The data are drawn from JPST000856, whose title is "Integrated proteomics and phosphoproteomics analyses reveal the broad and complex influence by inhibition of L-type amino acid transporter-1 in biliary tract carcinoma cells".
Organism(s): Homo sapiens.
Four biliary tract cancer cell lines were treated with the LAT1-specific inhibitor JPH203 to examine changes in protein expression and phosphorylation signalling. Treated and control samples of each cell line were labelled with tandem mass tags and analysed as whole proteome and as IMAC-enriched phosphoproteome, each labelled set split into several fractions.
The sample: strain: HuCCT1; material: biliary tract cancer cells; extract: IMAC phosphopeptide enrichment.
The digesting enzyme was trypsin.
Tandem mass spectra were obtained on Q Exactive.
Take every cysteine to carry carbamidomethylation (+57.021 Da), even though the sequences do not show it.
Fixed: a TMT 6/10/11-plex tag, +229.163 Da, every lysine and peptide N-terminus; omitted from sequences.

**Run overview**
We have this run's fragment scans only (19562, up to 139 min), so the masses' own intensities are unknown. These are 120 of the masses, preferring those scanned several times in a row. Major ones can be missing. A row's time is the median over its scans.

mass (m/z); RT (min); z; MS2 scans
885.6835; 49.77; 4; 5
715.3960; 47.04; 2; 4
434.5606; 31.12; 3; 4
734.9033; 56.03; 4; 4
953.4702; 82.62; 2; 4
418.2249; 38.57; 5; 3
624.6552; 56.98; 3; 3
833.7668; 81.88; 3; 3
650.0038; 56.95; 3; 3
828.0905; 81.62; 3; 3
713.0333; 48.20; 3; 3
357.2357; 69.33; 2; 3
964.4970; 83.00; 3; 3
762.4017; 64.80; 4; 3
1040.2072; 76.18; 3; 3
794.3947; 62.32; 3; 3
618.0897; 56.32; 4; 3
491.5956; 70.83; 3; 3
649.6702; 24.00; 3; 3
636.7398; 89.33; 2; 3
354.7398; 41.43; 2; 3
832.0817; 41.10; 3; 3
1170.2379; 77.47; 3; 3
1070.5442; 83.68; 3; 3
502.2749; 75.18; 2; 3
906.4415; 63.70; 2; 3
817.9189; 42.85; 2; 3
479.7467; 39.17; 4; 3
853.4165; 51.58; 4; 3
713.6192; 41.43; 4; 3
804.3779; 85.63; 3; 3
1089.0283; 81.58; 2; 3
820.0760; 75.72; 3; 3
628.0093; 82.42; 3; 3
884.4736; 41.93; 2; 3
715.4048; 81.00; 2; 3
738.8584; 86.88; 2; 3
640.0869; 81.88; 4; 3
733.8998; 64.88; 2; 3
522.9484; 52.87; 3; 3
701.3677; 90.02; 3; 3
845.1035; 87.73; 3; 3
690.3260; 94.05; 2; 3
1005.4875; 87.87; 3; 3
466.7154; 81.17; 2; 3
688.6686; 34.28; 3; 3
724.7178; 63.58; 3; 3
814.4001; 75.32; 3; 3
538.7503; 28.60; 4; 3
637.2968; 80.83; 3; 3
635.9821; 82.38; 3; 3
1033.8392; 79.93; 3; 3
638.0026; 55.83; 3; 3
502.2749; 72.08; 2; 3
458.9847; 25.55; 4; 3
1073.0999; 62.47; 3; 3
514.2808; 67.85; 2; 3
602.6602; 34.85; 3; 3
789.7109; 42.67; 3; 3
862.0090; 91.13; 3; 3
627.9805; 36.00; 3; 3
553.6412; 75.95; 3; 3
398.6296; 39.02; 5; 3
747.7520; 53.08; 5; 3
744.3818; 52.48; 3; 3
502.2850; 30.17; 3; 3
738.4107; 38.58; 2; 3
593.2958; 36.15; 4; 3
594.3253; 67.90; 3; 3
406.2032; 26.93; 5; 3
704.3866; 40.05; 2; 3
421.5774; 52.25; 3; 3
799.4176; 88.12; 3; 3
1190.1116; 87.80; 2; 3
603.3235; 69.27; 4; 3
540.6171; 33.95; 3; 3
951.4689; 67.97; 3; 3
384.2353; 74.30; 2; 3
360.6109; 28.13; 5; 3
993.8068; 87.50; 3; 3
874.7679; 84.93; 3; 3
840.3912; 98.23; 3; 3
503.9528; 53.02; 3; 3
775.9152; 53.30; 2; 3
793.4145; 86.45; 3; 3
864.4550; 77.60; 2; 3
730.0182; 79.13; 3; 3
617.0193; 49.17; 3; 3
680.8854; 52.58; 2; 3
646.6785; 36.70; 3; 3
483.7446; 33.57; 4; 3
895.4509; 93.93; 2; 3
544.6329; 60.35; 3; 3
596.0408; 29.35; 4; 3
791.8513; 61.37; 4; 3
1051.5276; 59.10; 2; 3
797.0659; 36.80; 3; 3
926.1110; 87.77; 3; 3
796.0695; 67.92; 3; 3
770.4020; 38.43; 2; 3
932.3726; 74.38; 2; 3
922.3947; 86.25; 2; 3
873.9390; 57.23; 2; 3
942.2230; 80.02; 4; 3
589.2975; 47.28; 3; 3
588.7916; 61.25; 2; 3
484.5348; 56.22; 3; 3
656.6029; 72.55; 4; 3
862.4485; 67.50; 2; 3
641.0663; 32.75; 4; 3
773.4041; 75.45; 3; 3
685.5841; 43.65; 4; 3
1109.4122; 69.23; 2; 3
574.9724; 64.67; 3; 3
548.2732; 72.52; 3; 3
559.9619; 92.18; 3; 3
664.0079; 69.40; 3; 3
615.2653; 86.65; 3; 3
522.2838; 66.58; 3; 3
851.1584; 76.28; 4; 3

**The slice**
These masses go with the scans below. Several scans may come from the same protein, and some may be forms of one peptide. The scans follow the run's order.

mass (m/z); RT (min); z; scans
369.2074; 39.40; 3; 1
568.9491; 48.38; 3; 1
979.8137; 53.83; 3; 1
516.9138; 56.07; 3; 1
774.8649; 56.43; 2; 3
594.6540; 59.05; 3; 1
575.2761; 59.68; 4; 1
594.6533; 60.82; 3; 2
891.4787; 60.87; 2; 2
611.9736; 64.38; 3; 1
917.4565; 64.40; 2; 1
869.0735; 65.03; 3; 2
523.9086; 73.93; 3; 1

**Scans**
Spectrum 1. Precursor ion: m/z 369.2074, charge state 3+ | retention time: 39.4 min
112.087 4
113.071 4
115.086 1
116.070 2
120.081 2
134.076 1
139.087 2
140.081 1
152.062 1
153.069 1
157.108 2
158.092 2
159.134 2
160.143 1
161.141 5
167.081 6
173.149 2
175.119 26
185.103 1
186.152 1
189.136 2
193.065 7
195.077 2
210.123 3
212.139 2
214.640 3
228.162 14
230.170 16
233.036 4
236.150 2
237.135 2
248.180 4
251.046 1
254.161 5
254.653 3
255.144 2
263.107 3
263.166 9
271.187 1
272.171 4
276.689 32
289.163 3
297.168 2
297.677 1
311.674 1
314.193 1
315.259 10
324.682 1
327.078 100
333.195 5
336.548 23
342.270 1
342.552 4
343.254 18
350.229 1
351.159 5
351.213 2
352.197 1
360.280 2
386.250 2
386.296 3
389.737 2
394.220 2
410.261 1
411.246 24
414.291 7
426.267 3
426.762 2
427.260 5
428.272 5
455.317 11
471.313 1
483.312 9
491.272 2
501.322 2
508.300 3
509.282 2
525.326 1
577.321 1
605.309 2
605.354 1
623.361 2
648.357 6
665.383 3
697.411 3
Peptide: LAS(ph)PPRR
Est. probability: 0.99
Protein: Junctional cadherin 5-associated protein (JCAD, Q9P266)
Fragment matches: y1 (175.119) | y3-17 (411.246) | parent-98^3+ (336.548) | b1 (343.254) | whole tag (230.170) | a1 (315.259) | y4^2+ (263.166) | b3-98 (483.312) | b2 (414.291) | y6-98^2+ (333.195) | y3 (428.272) | imm. R-17 (112.087) | y6-98 (665.383) | y3^2+ (214.640) | y4-17^2+ (254.653) | y4-17 (508.300) | a2 (386.296) | y1-17 (158.092) | internal-PPR (351.213) | y1-18 (157.108) | y5-98^2+ (297.677) | y4 (525.326) | y2-17 (314.193) | y3-18 (410.261)

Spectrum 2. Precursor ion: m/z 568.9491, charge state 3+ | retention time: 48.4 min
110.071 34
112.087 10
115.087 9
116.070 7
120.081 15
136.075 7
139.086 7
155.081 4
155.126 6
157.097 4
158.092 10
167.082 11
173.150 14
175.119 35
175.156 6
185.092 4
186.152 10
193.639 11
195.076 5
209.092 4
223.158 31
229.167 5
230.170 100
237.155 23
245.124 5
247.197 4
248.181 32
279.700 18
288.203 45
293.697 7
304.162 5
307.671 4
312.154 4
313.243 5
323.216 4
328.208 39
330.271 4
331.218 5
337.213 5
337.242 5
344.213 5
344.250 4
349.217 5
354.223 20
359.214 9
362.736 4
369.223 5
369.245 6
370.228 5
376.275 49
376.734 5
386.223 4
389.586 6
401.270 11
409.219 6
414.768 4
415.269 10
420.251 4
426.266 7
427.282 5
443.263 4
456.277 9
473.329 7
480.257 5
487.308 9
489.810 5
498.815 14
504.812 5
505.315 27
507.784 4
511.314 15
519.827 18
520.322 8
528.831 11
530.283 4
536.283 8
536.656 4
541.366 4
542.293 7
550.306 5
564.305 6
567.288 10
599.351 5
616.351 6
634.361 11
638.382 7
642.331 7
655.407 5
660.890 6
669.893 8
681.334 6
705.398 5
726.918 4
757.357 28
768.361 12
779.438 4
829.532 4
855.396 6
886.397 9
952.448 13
Peptide: RSLS(ph)PSSNSAFSR
Est. probability: 0.99
Protein: Junctional cadherin 5-associated protein (JCAD, Q9P266)
Fragment matches: whole tag (230.170) | b4-98^2+ (328.208) | y1 (175.119) | b2^2+ (237.155) | imm. F (120.081) | y9 (952.448) | y7 (768.361) | b1^2+ (193.639) | imm. R-17 (112.087) | y5 (567.288) | y1-17 (158.092) | b2-17 (456.277) | parent-98^3+ (536.283) | b3^2+ (293.697) | b9-98^2+ (564.305) | y3 (409.219) | y8 (855.396) | y6 (681.334) | y2-17 (245.124) | b4-98 (655.407) | b5-98^2+ (376.734) | y4 (480.257) | b6-98^2+ (420.251)

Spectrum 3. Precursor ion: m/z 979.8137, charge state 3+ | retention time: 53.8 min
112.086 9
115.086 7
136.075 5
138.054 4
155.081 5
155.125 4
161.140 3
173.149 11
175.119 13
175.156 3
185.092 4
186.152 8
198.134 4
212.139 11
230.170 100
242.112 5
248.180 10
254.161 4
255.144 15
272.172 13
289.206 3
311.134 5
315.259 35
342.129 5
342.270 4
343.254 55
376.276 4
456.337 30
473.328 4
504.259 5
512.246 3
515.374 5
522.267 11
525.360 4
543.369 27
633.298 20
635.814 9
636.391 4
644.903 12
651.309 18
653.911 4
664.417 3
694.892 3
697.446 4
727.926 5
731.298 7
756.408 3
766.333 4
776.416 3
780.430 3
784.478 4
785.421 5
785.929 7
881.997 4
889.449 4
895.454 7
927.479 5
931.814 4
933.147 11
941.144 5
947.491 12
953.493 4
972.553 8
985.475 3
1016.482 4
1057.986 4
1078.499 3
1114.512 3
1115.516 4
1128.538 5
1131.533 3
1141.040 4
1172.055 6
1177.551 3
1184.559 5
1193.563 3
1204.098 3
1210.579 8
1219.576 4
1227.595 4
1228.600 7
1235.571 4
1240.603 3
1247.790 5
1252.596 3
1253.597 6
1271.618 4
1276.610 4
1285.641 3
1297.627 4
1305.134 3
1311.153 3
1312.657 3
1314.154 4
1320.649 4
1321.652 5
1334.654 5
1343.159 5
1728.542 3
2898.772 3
Peptide: IISPGSSTPSSTRS(ph)PPPGRDESYPR
Est. probability: 0.80
Other possibilities: IISPGSSTPSS(ph)TRSPPPGRDESYPR, probability 0.05; IISPGSSTPS(ph)STRSPPPGRDESYPR, probability 0.05; IISPGSSTPSST(ph)RSPPPGRDESYPR, probability 0.05
Protein: Regulation of nuclear pre-mRNA domain-containing protein 2 (RPRD2, Q5VT52)
Fragment matches (best match): whole tag (230.170) | b1 (343.254) | a1 (315.259) | b2 (456.337) | b3 (543.369) | y5-18 (633.298) | y5 (651.309) | y2-17 (255.144) | y1 (175.119) | y2 (272.172) | y4 (522.267) | y11^2+ (635.814) | imm. R-17 (112.086) | b8 (972.553) | b14-98^2+ iso1 (785.929) | y11-17 (1253.597) | internal-SPG (242.112) | imm. Y (136.075) | a3 (515.374) | b14-98^2+ (785.421) | y4-18 (504.259) | y6 (766.333) | b6 (784.478) | y2-18 (254.161) | b3-18 (525.360) | b5 (697.446) | y11-18 (1252.596)

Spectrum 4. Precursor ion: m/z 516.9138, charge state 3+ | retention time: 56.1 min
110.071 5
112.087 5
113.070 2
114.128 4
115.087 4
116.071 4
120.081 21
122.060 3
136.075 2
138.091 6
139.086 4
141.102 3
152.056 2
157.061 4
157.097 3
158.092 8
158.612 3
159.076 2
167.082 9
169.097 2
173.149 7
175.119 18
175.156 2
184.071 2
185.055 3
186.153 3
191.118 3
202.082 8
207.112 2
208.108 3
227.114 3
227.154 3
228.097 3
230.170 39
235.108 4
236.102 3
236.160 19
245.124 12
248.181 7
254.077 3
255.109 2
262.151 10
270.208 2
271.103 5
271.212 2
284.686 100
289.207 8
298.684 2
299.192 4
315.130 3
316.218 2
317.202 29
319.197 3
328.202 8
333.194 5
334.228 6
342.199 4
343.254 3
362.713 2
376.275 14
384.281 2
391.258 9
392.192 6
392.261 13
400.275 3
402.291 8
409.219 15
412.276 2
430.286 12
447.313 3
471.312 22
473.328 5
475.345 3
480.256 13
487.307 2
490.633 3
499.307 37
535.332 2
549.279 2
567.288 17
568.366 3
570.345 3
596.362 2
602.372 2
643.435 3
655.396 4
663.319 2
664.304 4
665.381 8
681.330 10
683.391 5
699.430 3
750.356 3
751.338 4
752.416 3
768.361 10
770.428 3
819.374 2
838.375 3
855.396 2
Relative to scan 2, this peptide measures about 156.11 Da lighter. Shared peaks include scan 2's y1, y3, y4, y5, y6, y7 and y8.
Peptide: SLS(ph)PSSNSAFSR
Est. probability: 0.99
Protein: Junctional cadherin 5-associated protein (JCAD, Q9P266)
Fragment matches: whole tag (230.170) | b3-98 (499.307) | b1 (317.202) | imm. F (120.081) | y1 (175.119) | y5 (567.288) | y3 (409.219) | y4 (480.256) | b2 (430.286) | y2-17 (245.124) | y6 (681.330) | y7 (768.361) | y2 (262.151) | y1-17 (158.092) | a1 (289.207) | a2 (402.291) | y3-17 (392.192) | b5-98 (683.391) | imm. R-17 (112.087) | y7-17 (751.338) | y6-17 (664.304) | y8-17 (838.375) | b6-98 (770.428) | y7-18 (750.356) | b2-18 (412.276) | y5-18 (549.279) | y8 (855.396) | b4-98 (596.362) | y6-18 (663.319)

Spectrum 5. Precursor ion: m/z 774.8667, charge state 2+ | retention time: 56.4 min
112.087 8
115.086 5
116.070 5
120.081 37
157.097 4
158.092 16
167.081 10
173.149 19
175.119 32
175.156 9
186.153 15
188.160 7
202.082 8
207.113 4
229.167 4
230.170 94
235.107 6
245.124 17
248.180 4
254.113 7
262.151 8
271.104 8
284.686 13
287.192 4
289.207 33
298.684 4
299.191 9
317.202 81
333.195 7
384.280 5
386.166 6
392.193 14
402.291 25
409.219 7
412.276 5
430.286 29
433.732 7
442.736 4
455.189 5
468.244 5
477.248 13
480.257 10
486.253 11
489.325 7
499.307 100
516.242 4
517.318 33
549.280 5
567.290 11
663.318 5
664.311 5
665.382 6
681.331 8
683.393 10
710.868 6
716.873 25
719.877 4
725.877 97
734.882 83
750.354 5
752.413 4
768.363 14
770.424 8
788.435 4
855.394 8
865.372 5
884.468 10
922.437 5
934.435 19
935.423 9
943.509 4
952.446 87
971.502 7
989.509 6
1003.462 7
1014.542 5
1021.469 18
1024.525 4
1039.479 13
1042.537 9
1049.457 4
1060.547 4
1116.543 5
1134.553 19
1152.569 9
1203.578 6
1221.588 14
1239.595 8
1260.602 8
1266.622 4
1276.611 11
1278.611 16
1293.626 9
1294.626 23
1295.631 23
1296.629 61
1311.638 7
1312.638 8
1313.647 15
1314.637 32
The same neutral mass as scan 4, at another charge and at about the same time. Recurring here: that scan's y1, y2, y3, y4, y5, y6, y7 and y8.
Peptide: SLS(ph)PSSNSAFSR
Est. probability: 0.99
Protein: Junctional cadherin 5-associated protein (JCAD, Q9P266)
Fragment matches: b3-98 (499.307) | parent-98^2+ (725.877) | whole tag (230.170) | y9 (952.446) | b1 (317.202) | imm. F (120.081) | a1 (289.207) | y1 (175.119) | b2 (430.286) | a2 (402.291) | y11-98 (1134.553) | y9-18 (934.435) | y10-98 (1021.469) | y2-17 (245.124) | y1-17 (158.092) | y3-17 (392.193) | y7 (768.363) | y5 (567.290) | b5-98 (683.393) | b7-98 (884.468) | y4 (480.257) | b9-98 (1042.537) | y9-17 (935.423) | imm. R-17 (112.087) | y2 (262.151) | b6-98 (770.424) | internal-SN (202.082) | y8 (855.394) | y6 (681.331) | y3 (409.219) | b8-98 (971.502) | internal-PSSN (386.166) | internal-FS (235.107) | b2-18 (412.276) | y6-17 (664.311) | y7-18 (750.354) | y6-18 (663.318) | y5-18 (549.280) | internal-FS-28 (207.113)

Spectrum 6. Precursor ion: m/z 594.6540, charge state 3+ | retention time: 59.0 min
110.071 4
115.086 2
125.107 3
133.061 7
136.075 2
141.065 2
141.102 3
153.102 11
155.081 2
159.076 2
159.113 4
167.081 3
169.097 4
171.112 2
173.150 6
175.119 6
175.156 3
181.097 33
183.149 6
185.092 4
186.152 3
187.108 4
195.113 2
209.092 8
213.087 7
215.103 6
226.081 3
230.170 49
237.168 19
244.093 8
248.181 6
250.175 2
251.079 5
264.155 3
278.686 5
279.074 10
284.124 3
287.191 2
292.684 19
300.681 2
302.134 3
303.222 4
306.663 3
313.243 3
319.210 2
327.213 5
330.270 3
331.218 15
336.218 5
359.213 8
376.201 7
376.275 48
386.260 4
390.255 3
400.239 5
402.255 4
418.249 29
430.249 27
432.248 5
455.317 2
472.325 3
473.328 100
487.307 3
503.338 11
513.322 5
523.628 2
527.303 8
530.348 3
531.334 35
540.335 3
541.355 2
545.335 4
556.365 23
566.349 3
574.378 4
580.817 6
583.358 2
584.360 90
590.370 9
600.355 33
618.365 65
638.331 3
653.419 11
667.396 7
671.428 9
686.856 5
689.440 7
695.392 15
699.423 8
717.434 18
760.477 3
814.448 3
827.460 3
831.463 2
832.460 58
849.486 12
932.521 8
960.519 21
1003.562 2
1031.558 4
Peptide: TSLSVDQAPT(ph)PK
Est. probability: 0.99
Protein: Junctional cadherin 5-associated protein (JCAD, Q9P266)
Fragment matches: y2 (473.328) | b4 (618.365) | b6 (832.460) | whole tag (230.170) | y1 (376.275) | b3 (531.334) | b4-18 (600.355) | b2 (418.249) | y3-98 (556.365) | b7 (960.519) | y2^2+ (237.168) | b5 (717.434) | b1 (331.218) | y4-98 (653.419) | a3 (503.338) | internal-PT(ph) (279.074) | a4 (590.370) | internal-DQ (244.093) | b5-18 (699.423) | a7 (932.521) | a5 (689.440) | y4^2+ (376.201) | internal-VD (215.103) | b2-18 (400.239) | y3-98^2+ (278.686) | internal-PT(ph)-28 (251.079) | b3-18 (513.322) | y4-98^2+ (327.213) | a1 (303.222) | internal-SV (187.108) | internal-SV-28 (159.113) | b8 (1031.558) | internal-AP (169.097) | a2 (390.255) | internal-AP-28 (141.102) | internal-SVD (302.134) | internal-SVD-18 (284.124) | b6-18 (814.448) | a8 (1003.562) | y2-18 (455.317)

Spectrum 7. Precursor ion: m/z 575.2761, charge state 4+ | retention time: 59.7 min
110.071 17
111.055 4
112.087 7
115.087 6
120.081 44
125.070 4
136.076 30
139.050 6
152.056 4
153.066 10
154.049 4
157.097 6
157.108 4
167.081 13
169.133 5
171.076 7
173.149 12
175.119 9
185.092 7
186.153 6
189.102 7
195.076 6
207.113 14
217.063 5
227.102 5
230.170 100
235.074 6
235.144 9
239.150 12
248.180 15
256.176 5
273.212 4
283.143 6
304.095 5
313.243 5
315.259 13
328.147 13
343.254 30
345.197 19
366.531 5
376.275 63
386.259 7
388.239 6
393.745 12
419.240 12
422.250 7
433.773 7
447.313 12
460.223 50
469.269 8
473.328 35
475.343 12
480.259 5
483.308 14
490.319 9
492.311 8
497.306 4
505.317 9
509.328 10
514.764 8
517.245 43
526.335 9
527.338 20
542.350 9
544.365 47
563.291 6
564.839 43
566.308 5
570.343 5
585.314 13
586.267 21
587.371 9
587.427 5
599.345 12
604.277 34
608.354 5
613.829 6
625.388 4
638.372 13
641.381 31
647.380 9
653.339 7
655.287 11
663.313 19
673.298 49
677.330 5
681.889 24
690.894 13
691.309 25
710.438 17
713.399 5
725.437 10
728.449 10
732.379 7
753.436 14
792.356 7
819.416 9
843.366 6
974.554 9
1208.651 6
Peptide: DDGSSM(ox)SFYVRPS(ph)PAK
Est. probability: 0.99
Protein: Telomeric repeat-binding factor 2-interacting protein 1 (TERF2IP, Q9NYB0)
Fragment matches: whole tag (230.170) | y1 (376.275) | b2 (460.223) | b5-18 (673.298) | y3 (544.365) | imm. F (120.081) | y8-98^2+ (564.839) | b3 (517.245) | b4 (604.277) | imm. Y (136.076) | b5 (691.309) | y10-98^2+ (681.889) | b4-18 (586.267) | y3-17 (527.338) | a5 (663.313) | b1 (345.197) | y5-98 (710.438) | y7-98^2+ (483.308) | y9-98^2+ (638.372) | internal-YVR (419.240) | y2 (447.313) | imm. R-17 (112.087) | y6-98^2+ (433.773) | y8^2+ (613.829) | internal-SM(ox) (235.074) | internal-VR (256.176) | internal-FYVR (566.308) | internal-SM(ox)-18 (217.063)

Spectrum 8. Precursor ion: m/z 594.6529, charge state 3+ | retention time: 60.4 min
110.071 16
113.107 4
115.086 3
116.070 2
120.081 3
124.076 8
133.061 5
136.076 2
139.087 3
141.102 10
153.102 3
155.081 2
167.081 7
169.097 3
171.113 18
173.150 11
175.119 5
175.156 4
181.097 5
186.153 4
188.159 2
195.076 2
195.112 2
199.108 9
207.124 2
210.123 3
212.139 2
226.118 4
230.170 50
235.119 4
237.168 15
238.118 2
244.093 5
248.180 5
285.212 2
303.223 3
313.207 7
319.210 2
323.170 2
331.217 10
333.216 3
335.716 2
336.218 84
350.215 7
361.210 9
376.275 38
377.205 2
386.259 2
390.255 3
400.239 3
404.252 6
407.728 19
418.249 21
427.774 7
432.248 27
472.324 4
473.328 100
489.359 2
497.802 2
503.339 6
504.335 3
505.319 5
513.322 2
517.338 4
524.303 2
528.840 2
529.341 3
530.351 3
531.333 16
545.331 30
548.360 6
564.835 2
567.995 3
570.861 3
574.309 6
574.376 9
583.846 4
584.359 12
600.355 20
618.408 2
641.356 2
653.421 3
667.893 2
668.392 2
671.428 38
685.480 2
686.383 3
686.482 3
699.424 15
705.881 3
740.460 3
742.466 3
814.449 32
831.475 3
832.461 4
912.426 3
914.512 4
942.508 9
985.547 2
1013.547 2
Same precursor as scan 6. A modification may sit on another residue here, which would move the fragments between the two sites. Recurring here: that scan's b1, b2, b3, y1, y2 and y2^2+.
Peptide: TSLS(ph)VDQAPTPK
Est. probability: 0.99
Protein: Junctional cadherin 5-associated protein (JCAD, Q9P266)
Fragment matches: y2 (473.328) | y4^2+ (336.218) | whole tag (230.170) | y1 (376.275) | y4 (671.428) | b6-98 (814.449) | b2 (418.249) | b4-98 (600.355) | internal-PT-28 (171.113) | b3 (531.333) | y2^2+ (237.168) | b5-98 (699.424) | internal-AP-28 (141.102) | b1 (331.217) | y3 (574.376) | internal-PT (199.108) | b7-98 (942.508) | a3 (503.339) | internal-PT-18 (181.097) | internal-DQ (244.093) | y4-18 (653.421) | a1 (303.223) | y5 (742.466) | internal-AP (169.097) | b2-18 (400.239) | a2 (390.255) | b6 (912.426) | b8-98 (1013.547) | b3-18 (513.322) | y7 (985.547)

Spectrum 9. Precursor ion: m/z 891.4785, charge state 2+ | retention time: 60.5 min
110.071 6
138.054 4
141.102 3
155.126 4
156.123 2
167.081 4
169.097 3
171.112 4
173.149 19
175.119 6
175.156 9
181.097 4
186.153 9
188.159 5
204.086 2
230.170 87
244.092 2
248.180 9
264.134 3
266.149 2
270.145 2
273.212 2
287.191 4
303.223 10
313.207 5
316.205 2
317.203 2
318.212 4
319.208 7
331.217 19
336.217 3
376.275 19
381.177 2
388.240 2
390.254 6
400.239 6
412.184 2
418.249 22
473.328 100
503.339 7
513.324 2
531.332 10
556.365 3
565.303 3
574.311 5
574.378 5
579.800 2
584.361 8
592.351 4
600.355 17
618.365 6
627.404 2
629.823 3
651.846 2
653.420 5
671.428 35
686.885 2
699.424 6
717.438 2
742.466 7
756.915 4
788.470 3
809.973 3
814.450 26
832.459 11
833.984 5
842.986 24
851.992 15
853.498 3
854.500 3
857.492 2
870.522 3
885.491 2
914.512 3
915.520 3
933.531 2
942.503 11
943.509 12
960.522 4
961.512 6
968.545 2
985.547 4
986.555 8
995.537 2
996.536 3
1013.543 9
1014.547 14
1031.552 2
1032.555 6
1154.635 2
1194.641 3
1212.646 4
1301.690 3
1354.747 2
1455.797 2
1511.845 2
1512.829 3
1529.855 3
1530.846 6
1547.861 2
Same neutral mass as scan 6, at another charge. A modification may sit on another residue here, which would move the fragments between the two sites. The peaks in common include that scan's b1, b2, b3, y1 and y2.
Peptide: TSLS(ph)VDQAPTPK
Est. probability: 0.99
Protein: Junctional cadherin 5-associated protein (JCAD, Q9P266)
Fragment matches: y2 (473.328) | whole tag (230.170) | y4 (671.428) | b6-98 (814.450) | b2 (418.249) | y1 (376.275) | b1 (331.217) | b4-98 (600.355) | b7-98 iso1 (943.509) | b7-98 (942.503) | a1 (303.223) | b3 (531.332) | b8-98 (1013.543) | a3 (503.339) | y5 (742.466) | a2 (390.254) | b2-18 (400.239) | b5-98 (699.424) | y4-18 (653.420) | y3 (574.378) | y7 (985.547) | y6 (870.522) | internal-AP (169.097) | y6-17 iso1 (854.500) | y6-17 (853.498) | y3-18 (556.365) | internal-AP-28 (141.102) | b3-18 (513.324) | internal-APT (270.145) | internal-DQAP (412.184) | internal-DQ (244.092)

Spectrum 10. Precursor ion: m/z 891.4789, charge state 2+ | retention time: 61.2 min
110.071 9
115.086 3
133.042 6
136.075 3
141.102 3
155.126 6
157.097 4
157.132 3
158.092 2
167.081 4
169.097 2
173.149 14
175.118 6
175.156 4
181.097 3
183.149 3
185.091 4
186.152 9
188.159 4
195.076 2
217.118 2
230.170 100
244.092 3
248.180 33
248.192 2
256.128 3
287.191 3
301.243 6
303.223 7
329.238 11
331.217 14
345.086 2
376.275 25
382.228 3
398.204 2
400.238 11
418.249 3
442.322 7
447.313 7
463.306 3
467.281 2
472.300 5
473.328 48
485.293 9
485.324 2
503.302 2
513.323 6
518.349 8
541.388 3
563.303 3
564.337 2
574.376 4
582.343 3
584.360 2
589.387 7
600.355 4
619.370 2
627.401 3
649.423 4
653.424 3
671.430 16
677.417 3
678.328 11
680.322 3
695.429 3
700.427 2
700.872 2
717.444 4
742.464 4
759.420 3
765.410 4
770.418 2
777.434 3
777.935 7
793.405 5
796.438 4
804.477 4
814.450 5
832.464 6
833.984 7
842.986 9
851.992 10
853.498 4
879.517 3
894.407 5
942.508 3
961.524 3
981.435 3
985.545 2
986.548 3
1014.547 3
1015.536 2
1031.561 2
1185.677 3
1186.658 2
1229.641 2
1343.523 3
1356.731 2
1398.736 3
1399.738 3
Same precursor as scan 9. Recurring here: scan 9's b1, b2, y1, y2, y3, y4, y5 and y7.
Peptide: TSLS(ph)VDQAPTPK
Est. probability: 0.55
Other possibilities: TS(ph)LSVDQAPTPK, probability 0.40
Protein: Junctional cadherin 5-associated protein (JCAD, Q9P266)
Fragment matches (best match): whole tag (230.170) | y2 (473.328) | y1 (376.275) | y4 (671.430) | b1 (331.217) | b2-18 (400.238) | a1 (303.223) | b3-18 (513.323) | b6-98 (814.450) | b6-18 (894.407) | y5 (742.464) | y6-17 (853.498) | y3 (574.376) | b4-98 (600.355) | b7-98 (942.508) | b2 (418.249) | b4-18 (680.322) | y7 (985.545) | internal-QAPT (398.204)

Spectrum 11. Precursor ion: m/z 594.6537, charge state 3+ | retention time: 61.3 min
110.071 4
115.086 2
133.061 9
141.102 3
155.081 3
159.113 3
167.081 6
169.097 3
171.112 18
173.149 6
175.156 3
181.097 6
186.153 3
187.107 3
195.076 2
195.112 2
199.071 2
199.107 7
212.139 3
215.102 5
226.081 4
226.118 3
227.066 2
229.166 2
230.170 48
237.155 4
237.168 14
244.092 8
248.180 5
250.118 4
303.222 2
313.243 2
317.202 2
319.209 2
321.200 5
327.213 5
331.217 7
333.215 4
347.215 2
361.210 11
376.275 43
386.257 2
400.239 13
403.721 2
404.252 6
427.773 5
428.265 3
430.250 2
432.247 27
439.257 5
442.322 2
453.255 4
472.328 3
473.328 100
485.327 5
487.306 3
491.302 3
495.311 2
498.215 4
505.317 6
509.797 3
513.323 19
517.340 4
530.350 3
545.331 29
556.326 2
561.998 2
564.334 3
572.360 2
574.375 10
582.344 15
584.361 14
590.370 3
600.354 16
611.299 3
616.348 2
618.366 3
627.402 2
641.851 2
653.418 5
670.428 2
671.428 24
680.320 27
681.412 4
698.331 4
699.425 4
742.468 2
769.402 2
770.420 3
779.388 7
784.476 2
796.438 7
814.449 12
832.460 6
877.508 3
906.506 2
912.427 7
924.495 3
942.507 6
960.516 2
Same precursor as scan 6, but 2 min later. A modification may sit on another residue here, which would move the fragments between the two sites. Shared peaks include scan 6's b1, y1, y2 and y2^2+.
Peptide: TS(ph)LSVDQAPTPK
Est. probability: 0.99
Protein: Junctional cadherin 5-associated protein (JCAD, Q9P266)
Fragment matches: y2 (473.328) | whole tag (230.170) | y1 (376.275) | b4-18 (680.320) | y4 (671.428) | b3-98 (513.323) | internal-PT-28 (171.112) | b4-98 (600.354) | y2^2+ (237.168) | b2-98 (400.239) | b6-98 (814.449) | y3 (574.375) | internal-DQ (244.092) | internal-PT (199.107) | b6 (912.427) | b5-18 (779.388) | b1 (331.217) | internal-PT-18 (181.097) | b7-98 (942.507) | y4-18 (653.418) | y4-18^2+ (327.213) | internal-VD (215.102) | b4 (698.331) | b5-98 (699.425) | b2 (498.215) | internal-AP-28 (141.102) | internal-SV-28 (159.113) | internal-AP (169.097) | b3 (611.299) | internal-SV (187.107) | a1 (303.222) | parent-98^3+ (561.998) | y5 (742.468)

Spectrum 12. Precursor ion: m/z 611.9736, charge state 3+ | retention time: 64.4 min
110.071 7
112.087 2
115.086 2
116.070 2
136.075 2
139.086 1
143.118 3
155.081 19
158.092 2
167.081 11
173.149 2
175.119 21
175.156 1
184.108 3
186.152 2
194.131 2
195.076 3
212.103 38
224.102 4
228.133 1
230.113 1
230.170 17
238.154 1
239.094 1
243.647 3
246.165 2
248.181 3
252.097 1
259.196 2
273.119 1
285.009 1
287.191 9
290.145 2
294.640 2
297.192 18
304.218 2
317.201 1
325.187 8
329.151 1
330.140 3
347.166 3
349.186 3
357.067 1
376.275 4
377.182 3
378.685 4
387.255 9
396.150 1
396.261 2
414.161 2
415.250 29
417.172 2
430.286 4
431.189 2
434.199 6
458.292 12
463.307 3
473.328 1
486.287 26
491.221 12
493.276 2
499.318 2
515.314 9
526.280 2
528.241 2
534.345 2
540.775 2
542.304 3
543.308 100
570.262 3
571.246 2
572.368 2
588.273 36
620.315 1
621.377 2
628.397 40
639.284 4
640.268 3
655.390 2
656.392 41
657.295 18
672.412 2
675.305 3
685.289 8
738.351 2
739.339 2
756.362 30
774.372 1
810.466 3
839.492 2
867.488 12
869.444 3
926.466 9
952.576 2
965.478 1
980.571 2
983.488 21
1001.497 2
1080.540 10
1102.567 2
Peptide: GQAGLPGGLVS(ph)PGSGDR
Est. probability: 0.99
Protein: Junctional cadherin 5-associated protein (JCAD, Q9P266)
Fragment matches: b4 (543.308) | b5 (656.392) | a5 (628.397) | internal-PGG (212.103) | y6 (588.273) | y8-98 (756.362) | b2 (415.250) | b3 (486.287) | y1 (175.119) | y11-98 (983.488) | internal-PG (155.081) | y7-98 (657.295) | whole tag (230.170) | y5 (491.221) | a3 (458.292) | b8 (867.488) | y12-98 (1080.540) | a4 (515.314) | a2 (387.255) | b1 (287.191) | y10-98 (926.466) | internal-GLPG (325.187) | y4 (434.199) | y8-98^2+ (378.685) | b7 (810.466) | y9-98 (869.444) | y3 (347.166) | y6-18 (570.262) | y3-17 (330.140) | imm. R-17 (112.087) | y6-17 (571.246) | y12-98^2+ (540.775) | y1-17 (158.092) | internal-PGSGD (414.161) | a1 (259.196) | b9 (980.571) | a8 (839.492) | y4-17 (417.172) | b4-17 (526.280) | y6^2+ (294.640) | a9 (952.576) | y2 (290.145) | y2-17 (273.119) | internal-GGL (228.133)

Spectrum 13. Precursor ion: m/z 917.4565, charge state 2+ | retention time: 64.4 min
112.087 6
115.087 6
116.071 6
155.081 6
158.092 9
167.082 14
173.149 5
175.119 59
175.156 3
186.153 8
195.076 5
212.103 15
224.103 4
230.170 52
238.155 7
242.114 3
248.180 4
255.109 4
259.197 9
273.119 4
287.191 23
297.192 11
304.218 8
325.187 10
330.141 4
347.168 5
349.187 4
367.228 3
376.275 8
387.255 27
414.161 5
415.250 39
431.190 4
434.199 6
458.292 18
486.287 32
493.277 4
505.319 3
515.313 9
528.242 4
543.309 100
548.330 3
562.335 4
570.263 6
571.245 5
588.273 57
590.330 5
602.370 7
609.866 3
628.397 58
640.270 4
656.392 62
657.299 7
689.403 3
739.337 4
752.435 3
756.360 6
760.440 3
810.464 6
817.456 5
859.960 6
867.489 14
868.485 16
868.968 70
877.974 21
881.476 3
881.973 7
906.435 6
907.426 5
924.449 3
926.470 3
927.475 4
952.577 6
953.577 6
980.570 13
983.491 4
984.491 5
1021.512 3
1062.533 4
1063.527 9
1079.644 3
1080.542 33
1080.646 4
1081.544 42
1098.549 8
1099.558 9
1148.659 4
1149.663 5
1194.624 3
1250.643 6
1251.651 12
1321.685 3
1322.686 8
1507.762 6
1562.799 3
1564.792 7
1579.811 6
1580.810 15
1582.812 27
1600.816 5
The same neutral mass as scan 12, at another charge and at about the same time. The peaks in common include scan 12's b5, b7, b8, b9, y1, y3, y4 and y6.
Peptide: GQAGLPGGLVS(ph)PGSGDR
Est. probability: 0.99
Protein: Junctional cadherin 5-associated protein (JCAD, Q9P266)
Fragment matches: b4 (543.309) | b5 (656.392) | y1 (175.119) | a5 (628.397) | y6 (588.273) | whole tag (230.170) | y12-98 iso1 (1081.544) | b2 (415.250) | y12-98 (1080.542) | b3 (486.287) | a2 (387.255) | b1 (287.191) | a3 (458.292) | internal-PGG (212.103) | b8 (867.489) | b9 (980.570) | internal-GLPG (325.187) | y1-17 (158.092) | a4 (515.313) | a1 (259.197) | y7-98 (657.299) | imm. R-17 (112.087) | a9 iso1 (953.577) | a9 (952.577) | y8-98 (756.360) | y4 (434.199) | b7 (810.464) | y6-18 (570.263) | y14-98 (1250.643) | internal-PG (155.081) | y3 (347.168) | internal-PGSGD (414.161) | y6-17 (571.245) | b11-98 iso1 (1149.663) | y11-98 (983.491) | y2-17 (273.119) | b11-98 (1148.659) | internal-PGS-18 (224.103) | y3-17 (330.141) | y15-98 (1321.685) | y10-98 (926.470) | internal-PGS (242.114) | b10 (1079.644)

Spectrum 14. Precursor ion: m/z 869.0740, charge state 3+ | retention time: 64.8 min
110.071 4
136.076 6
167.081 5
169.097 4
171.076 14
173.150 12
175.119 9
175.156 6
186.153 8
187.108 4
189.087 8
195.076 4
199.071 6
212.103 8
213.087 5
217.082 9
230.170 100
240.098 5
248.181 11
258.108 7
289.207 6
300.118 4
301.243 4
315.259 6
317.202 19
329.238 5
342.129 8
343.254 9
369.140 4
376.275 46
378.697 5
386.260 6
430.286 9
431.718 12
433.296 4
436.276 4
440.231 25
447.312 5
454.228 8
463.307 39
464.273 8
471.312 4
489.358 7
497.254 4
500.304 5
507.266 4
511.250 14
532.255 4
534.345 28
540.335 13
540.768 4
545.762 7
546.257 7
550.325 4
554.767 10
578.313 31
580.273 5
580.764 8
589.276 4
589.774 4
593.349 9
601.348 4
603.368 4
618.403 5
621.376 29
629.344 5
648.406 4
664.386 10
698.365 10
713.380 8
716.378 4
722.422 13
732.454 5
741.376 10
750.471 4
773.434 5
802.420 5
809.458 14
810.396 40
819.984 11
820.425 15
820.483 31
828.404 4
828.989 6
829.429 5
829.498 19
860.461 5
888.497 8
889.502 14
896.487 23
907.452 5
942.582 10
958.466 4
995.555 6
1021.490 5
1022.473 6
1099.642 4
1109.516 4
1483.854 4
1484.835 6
Peptide: SFNYS(ph)PNSSTSEVSSTSASK
Est. probability: 0.98
Protein: Regulation of nuclear pre-mRNA domain-containing protein 2 (RPRD2, Q5VT52)
Fragment matches: whole tag (230.170) | y1 (376.275) | b5-98 (810.396) | y2 (463.307) | b3 (578.313) | y4 (621.376) | y3 (534.345) | y7-17^2+ (440.231) | y7 (896.487) | b1 (317.202) | y6 (809.458) | y5 (722.422) | b4 (741.376) | a4 (713.380) | b2 (464.273) | imm. Y (136.076) | a1 (289.207) | y8 (995.555) | b6-98 (907.452) | b7-98 (1021.490) | a2 (436.276) | y4-18 (603.368)

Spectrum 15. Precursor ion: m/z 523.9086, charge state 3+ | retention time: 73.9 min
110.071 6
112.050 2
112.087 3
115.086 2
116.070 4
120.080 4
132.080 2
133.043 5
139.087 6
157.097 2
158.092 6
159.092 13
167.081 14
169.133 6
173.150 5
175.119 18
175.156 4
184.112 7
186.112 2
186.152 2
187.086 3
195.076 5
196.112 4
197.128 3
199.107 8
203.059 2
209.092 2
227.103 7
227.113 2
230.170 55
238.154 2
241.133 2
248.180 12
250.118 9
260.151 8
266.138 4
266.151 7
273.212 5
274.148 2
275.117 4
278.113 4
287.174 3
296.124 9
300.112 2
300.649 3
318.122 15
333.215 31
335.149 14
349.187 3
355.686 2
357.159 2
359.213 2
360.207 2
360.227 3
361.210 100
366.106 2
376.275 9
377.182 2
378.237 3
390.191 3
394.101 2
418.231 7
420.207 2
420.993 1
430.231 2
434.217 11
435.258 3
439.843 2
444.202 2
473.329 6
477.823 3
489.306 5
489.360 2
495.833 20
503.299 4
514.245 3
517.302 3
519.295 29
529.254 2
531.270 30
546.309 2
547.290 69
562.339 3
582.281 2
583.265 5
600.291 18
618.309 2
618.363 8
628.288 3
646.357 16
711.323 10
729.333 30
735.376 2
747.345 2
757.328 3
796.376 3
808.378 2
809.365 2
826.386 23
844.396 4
Peptide: MWVPES(ph)PVCR
Est. probability: 0.99
Protein: Junctional cadherin 5-associated protein (JCAD, Q9P266)
Fragment matches: b1 (361.210) | b2 (547.290) | whole tag (230.170) | a1 (333.215) | y4 (531.270) | y6-98 (729.333) | a2 (519.295) | y7-98 (826.386) | y1 (175.119) | y5-98 (600.291) | b3 (646.357) | y2-17 (318.122) | y2 (335.149) | imm. W (159.092) | y3 (434.217) | internal-PE-28 (199.107) | a3 (618.363) | internal-PE (227.103) | internal-VP-28 (169.133) | y1-17 (158.092) | imm. C(cam) (133.043) | y4^2+ (266.138) | y4-17 (514.245) | internal-VP (197.128) | imm. R-17 (112.087) | y5-98^2+ (300.649) | internal-PVC (357.159) | internal-PE-18 (209.092) | internal-PES(ph) (394.101)

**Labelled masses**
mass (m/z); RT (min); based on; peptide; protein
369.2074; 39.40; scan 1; LAS(ph)PPRR; JCAD
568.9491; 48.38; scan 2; RSLS(ph)PSSNSAFSR; JCAD
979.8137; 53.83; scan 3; IISPGSSTPSSTRS(ph)PPPGRDESYPR (site uncertain); RPRD2
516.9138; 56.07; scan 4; SLS(ph)PSSNSAFSR; JCAD
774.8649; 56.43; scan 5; SLS(ph)PSSNSAFSR; JCAD
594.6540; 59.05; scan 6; TSLSVDQAPT(ph)PK; JCAD
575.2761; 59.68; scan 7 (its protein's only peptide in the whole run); DDGSSM(ox)SFYVRPS(ph)PAK; TERF2IP (rests on one peptide)
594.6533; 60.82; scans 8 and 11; TSLS(ph)VDQAPTPK; JCAD
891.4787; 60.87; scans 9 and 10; TSLS(ph)VDQAPTPK; JCAD
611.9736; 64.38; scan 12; GQAGLPGGLVS(ph)PGSGDR; JCAD
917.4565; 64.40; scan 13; GQAGLPGGLVS(ph)PGSGDR; JCAD
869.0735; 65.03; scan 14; SFNYS(ph)PNSSTSEVSSTSASK; RPRD2
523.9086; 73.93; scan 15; MWVPES(ph)PVCR; JCAD

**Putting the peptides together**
- Scans 1, 2, 4, 5, 6, 8, 9, 10, 11, 12, 13 and 15: 6 peptides of Junctional cadherin 5-associated protein (JCAD, Q9P266). These scans cover residues 754-778, 896-905, 1247-1253 and 1294-1310 of its 1359 residues.
- Scans 3 and 14: 2 peptides of Regulation of nuclear pre-mRNA domain-containing protein 2 (RPRD2, Q5VT52). These scans cover residues 589-608 and 756-780 of its 1461 residues.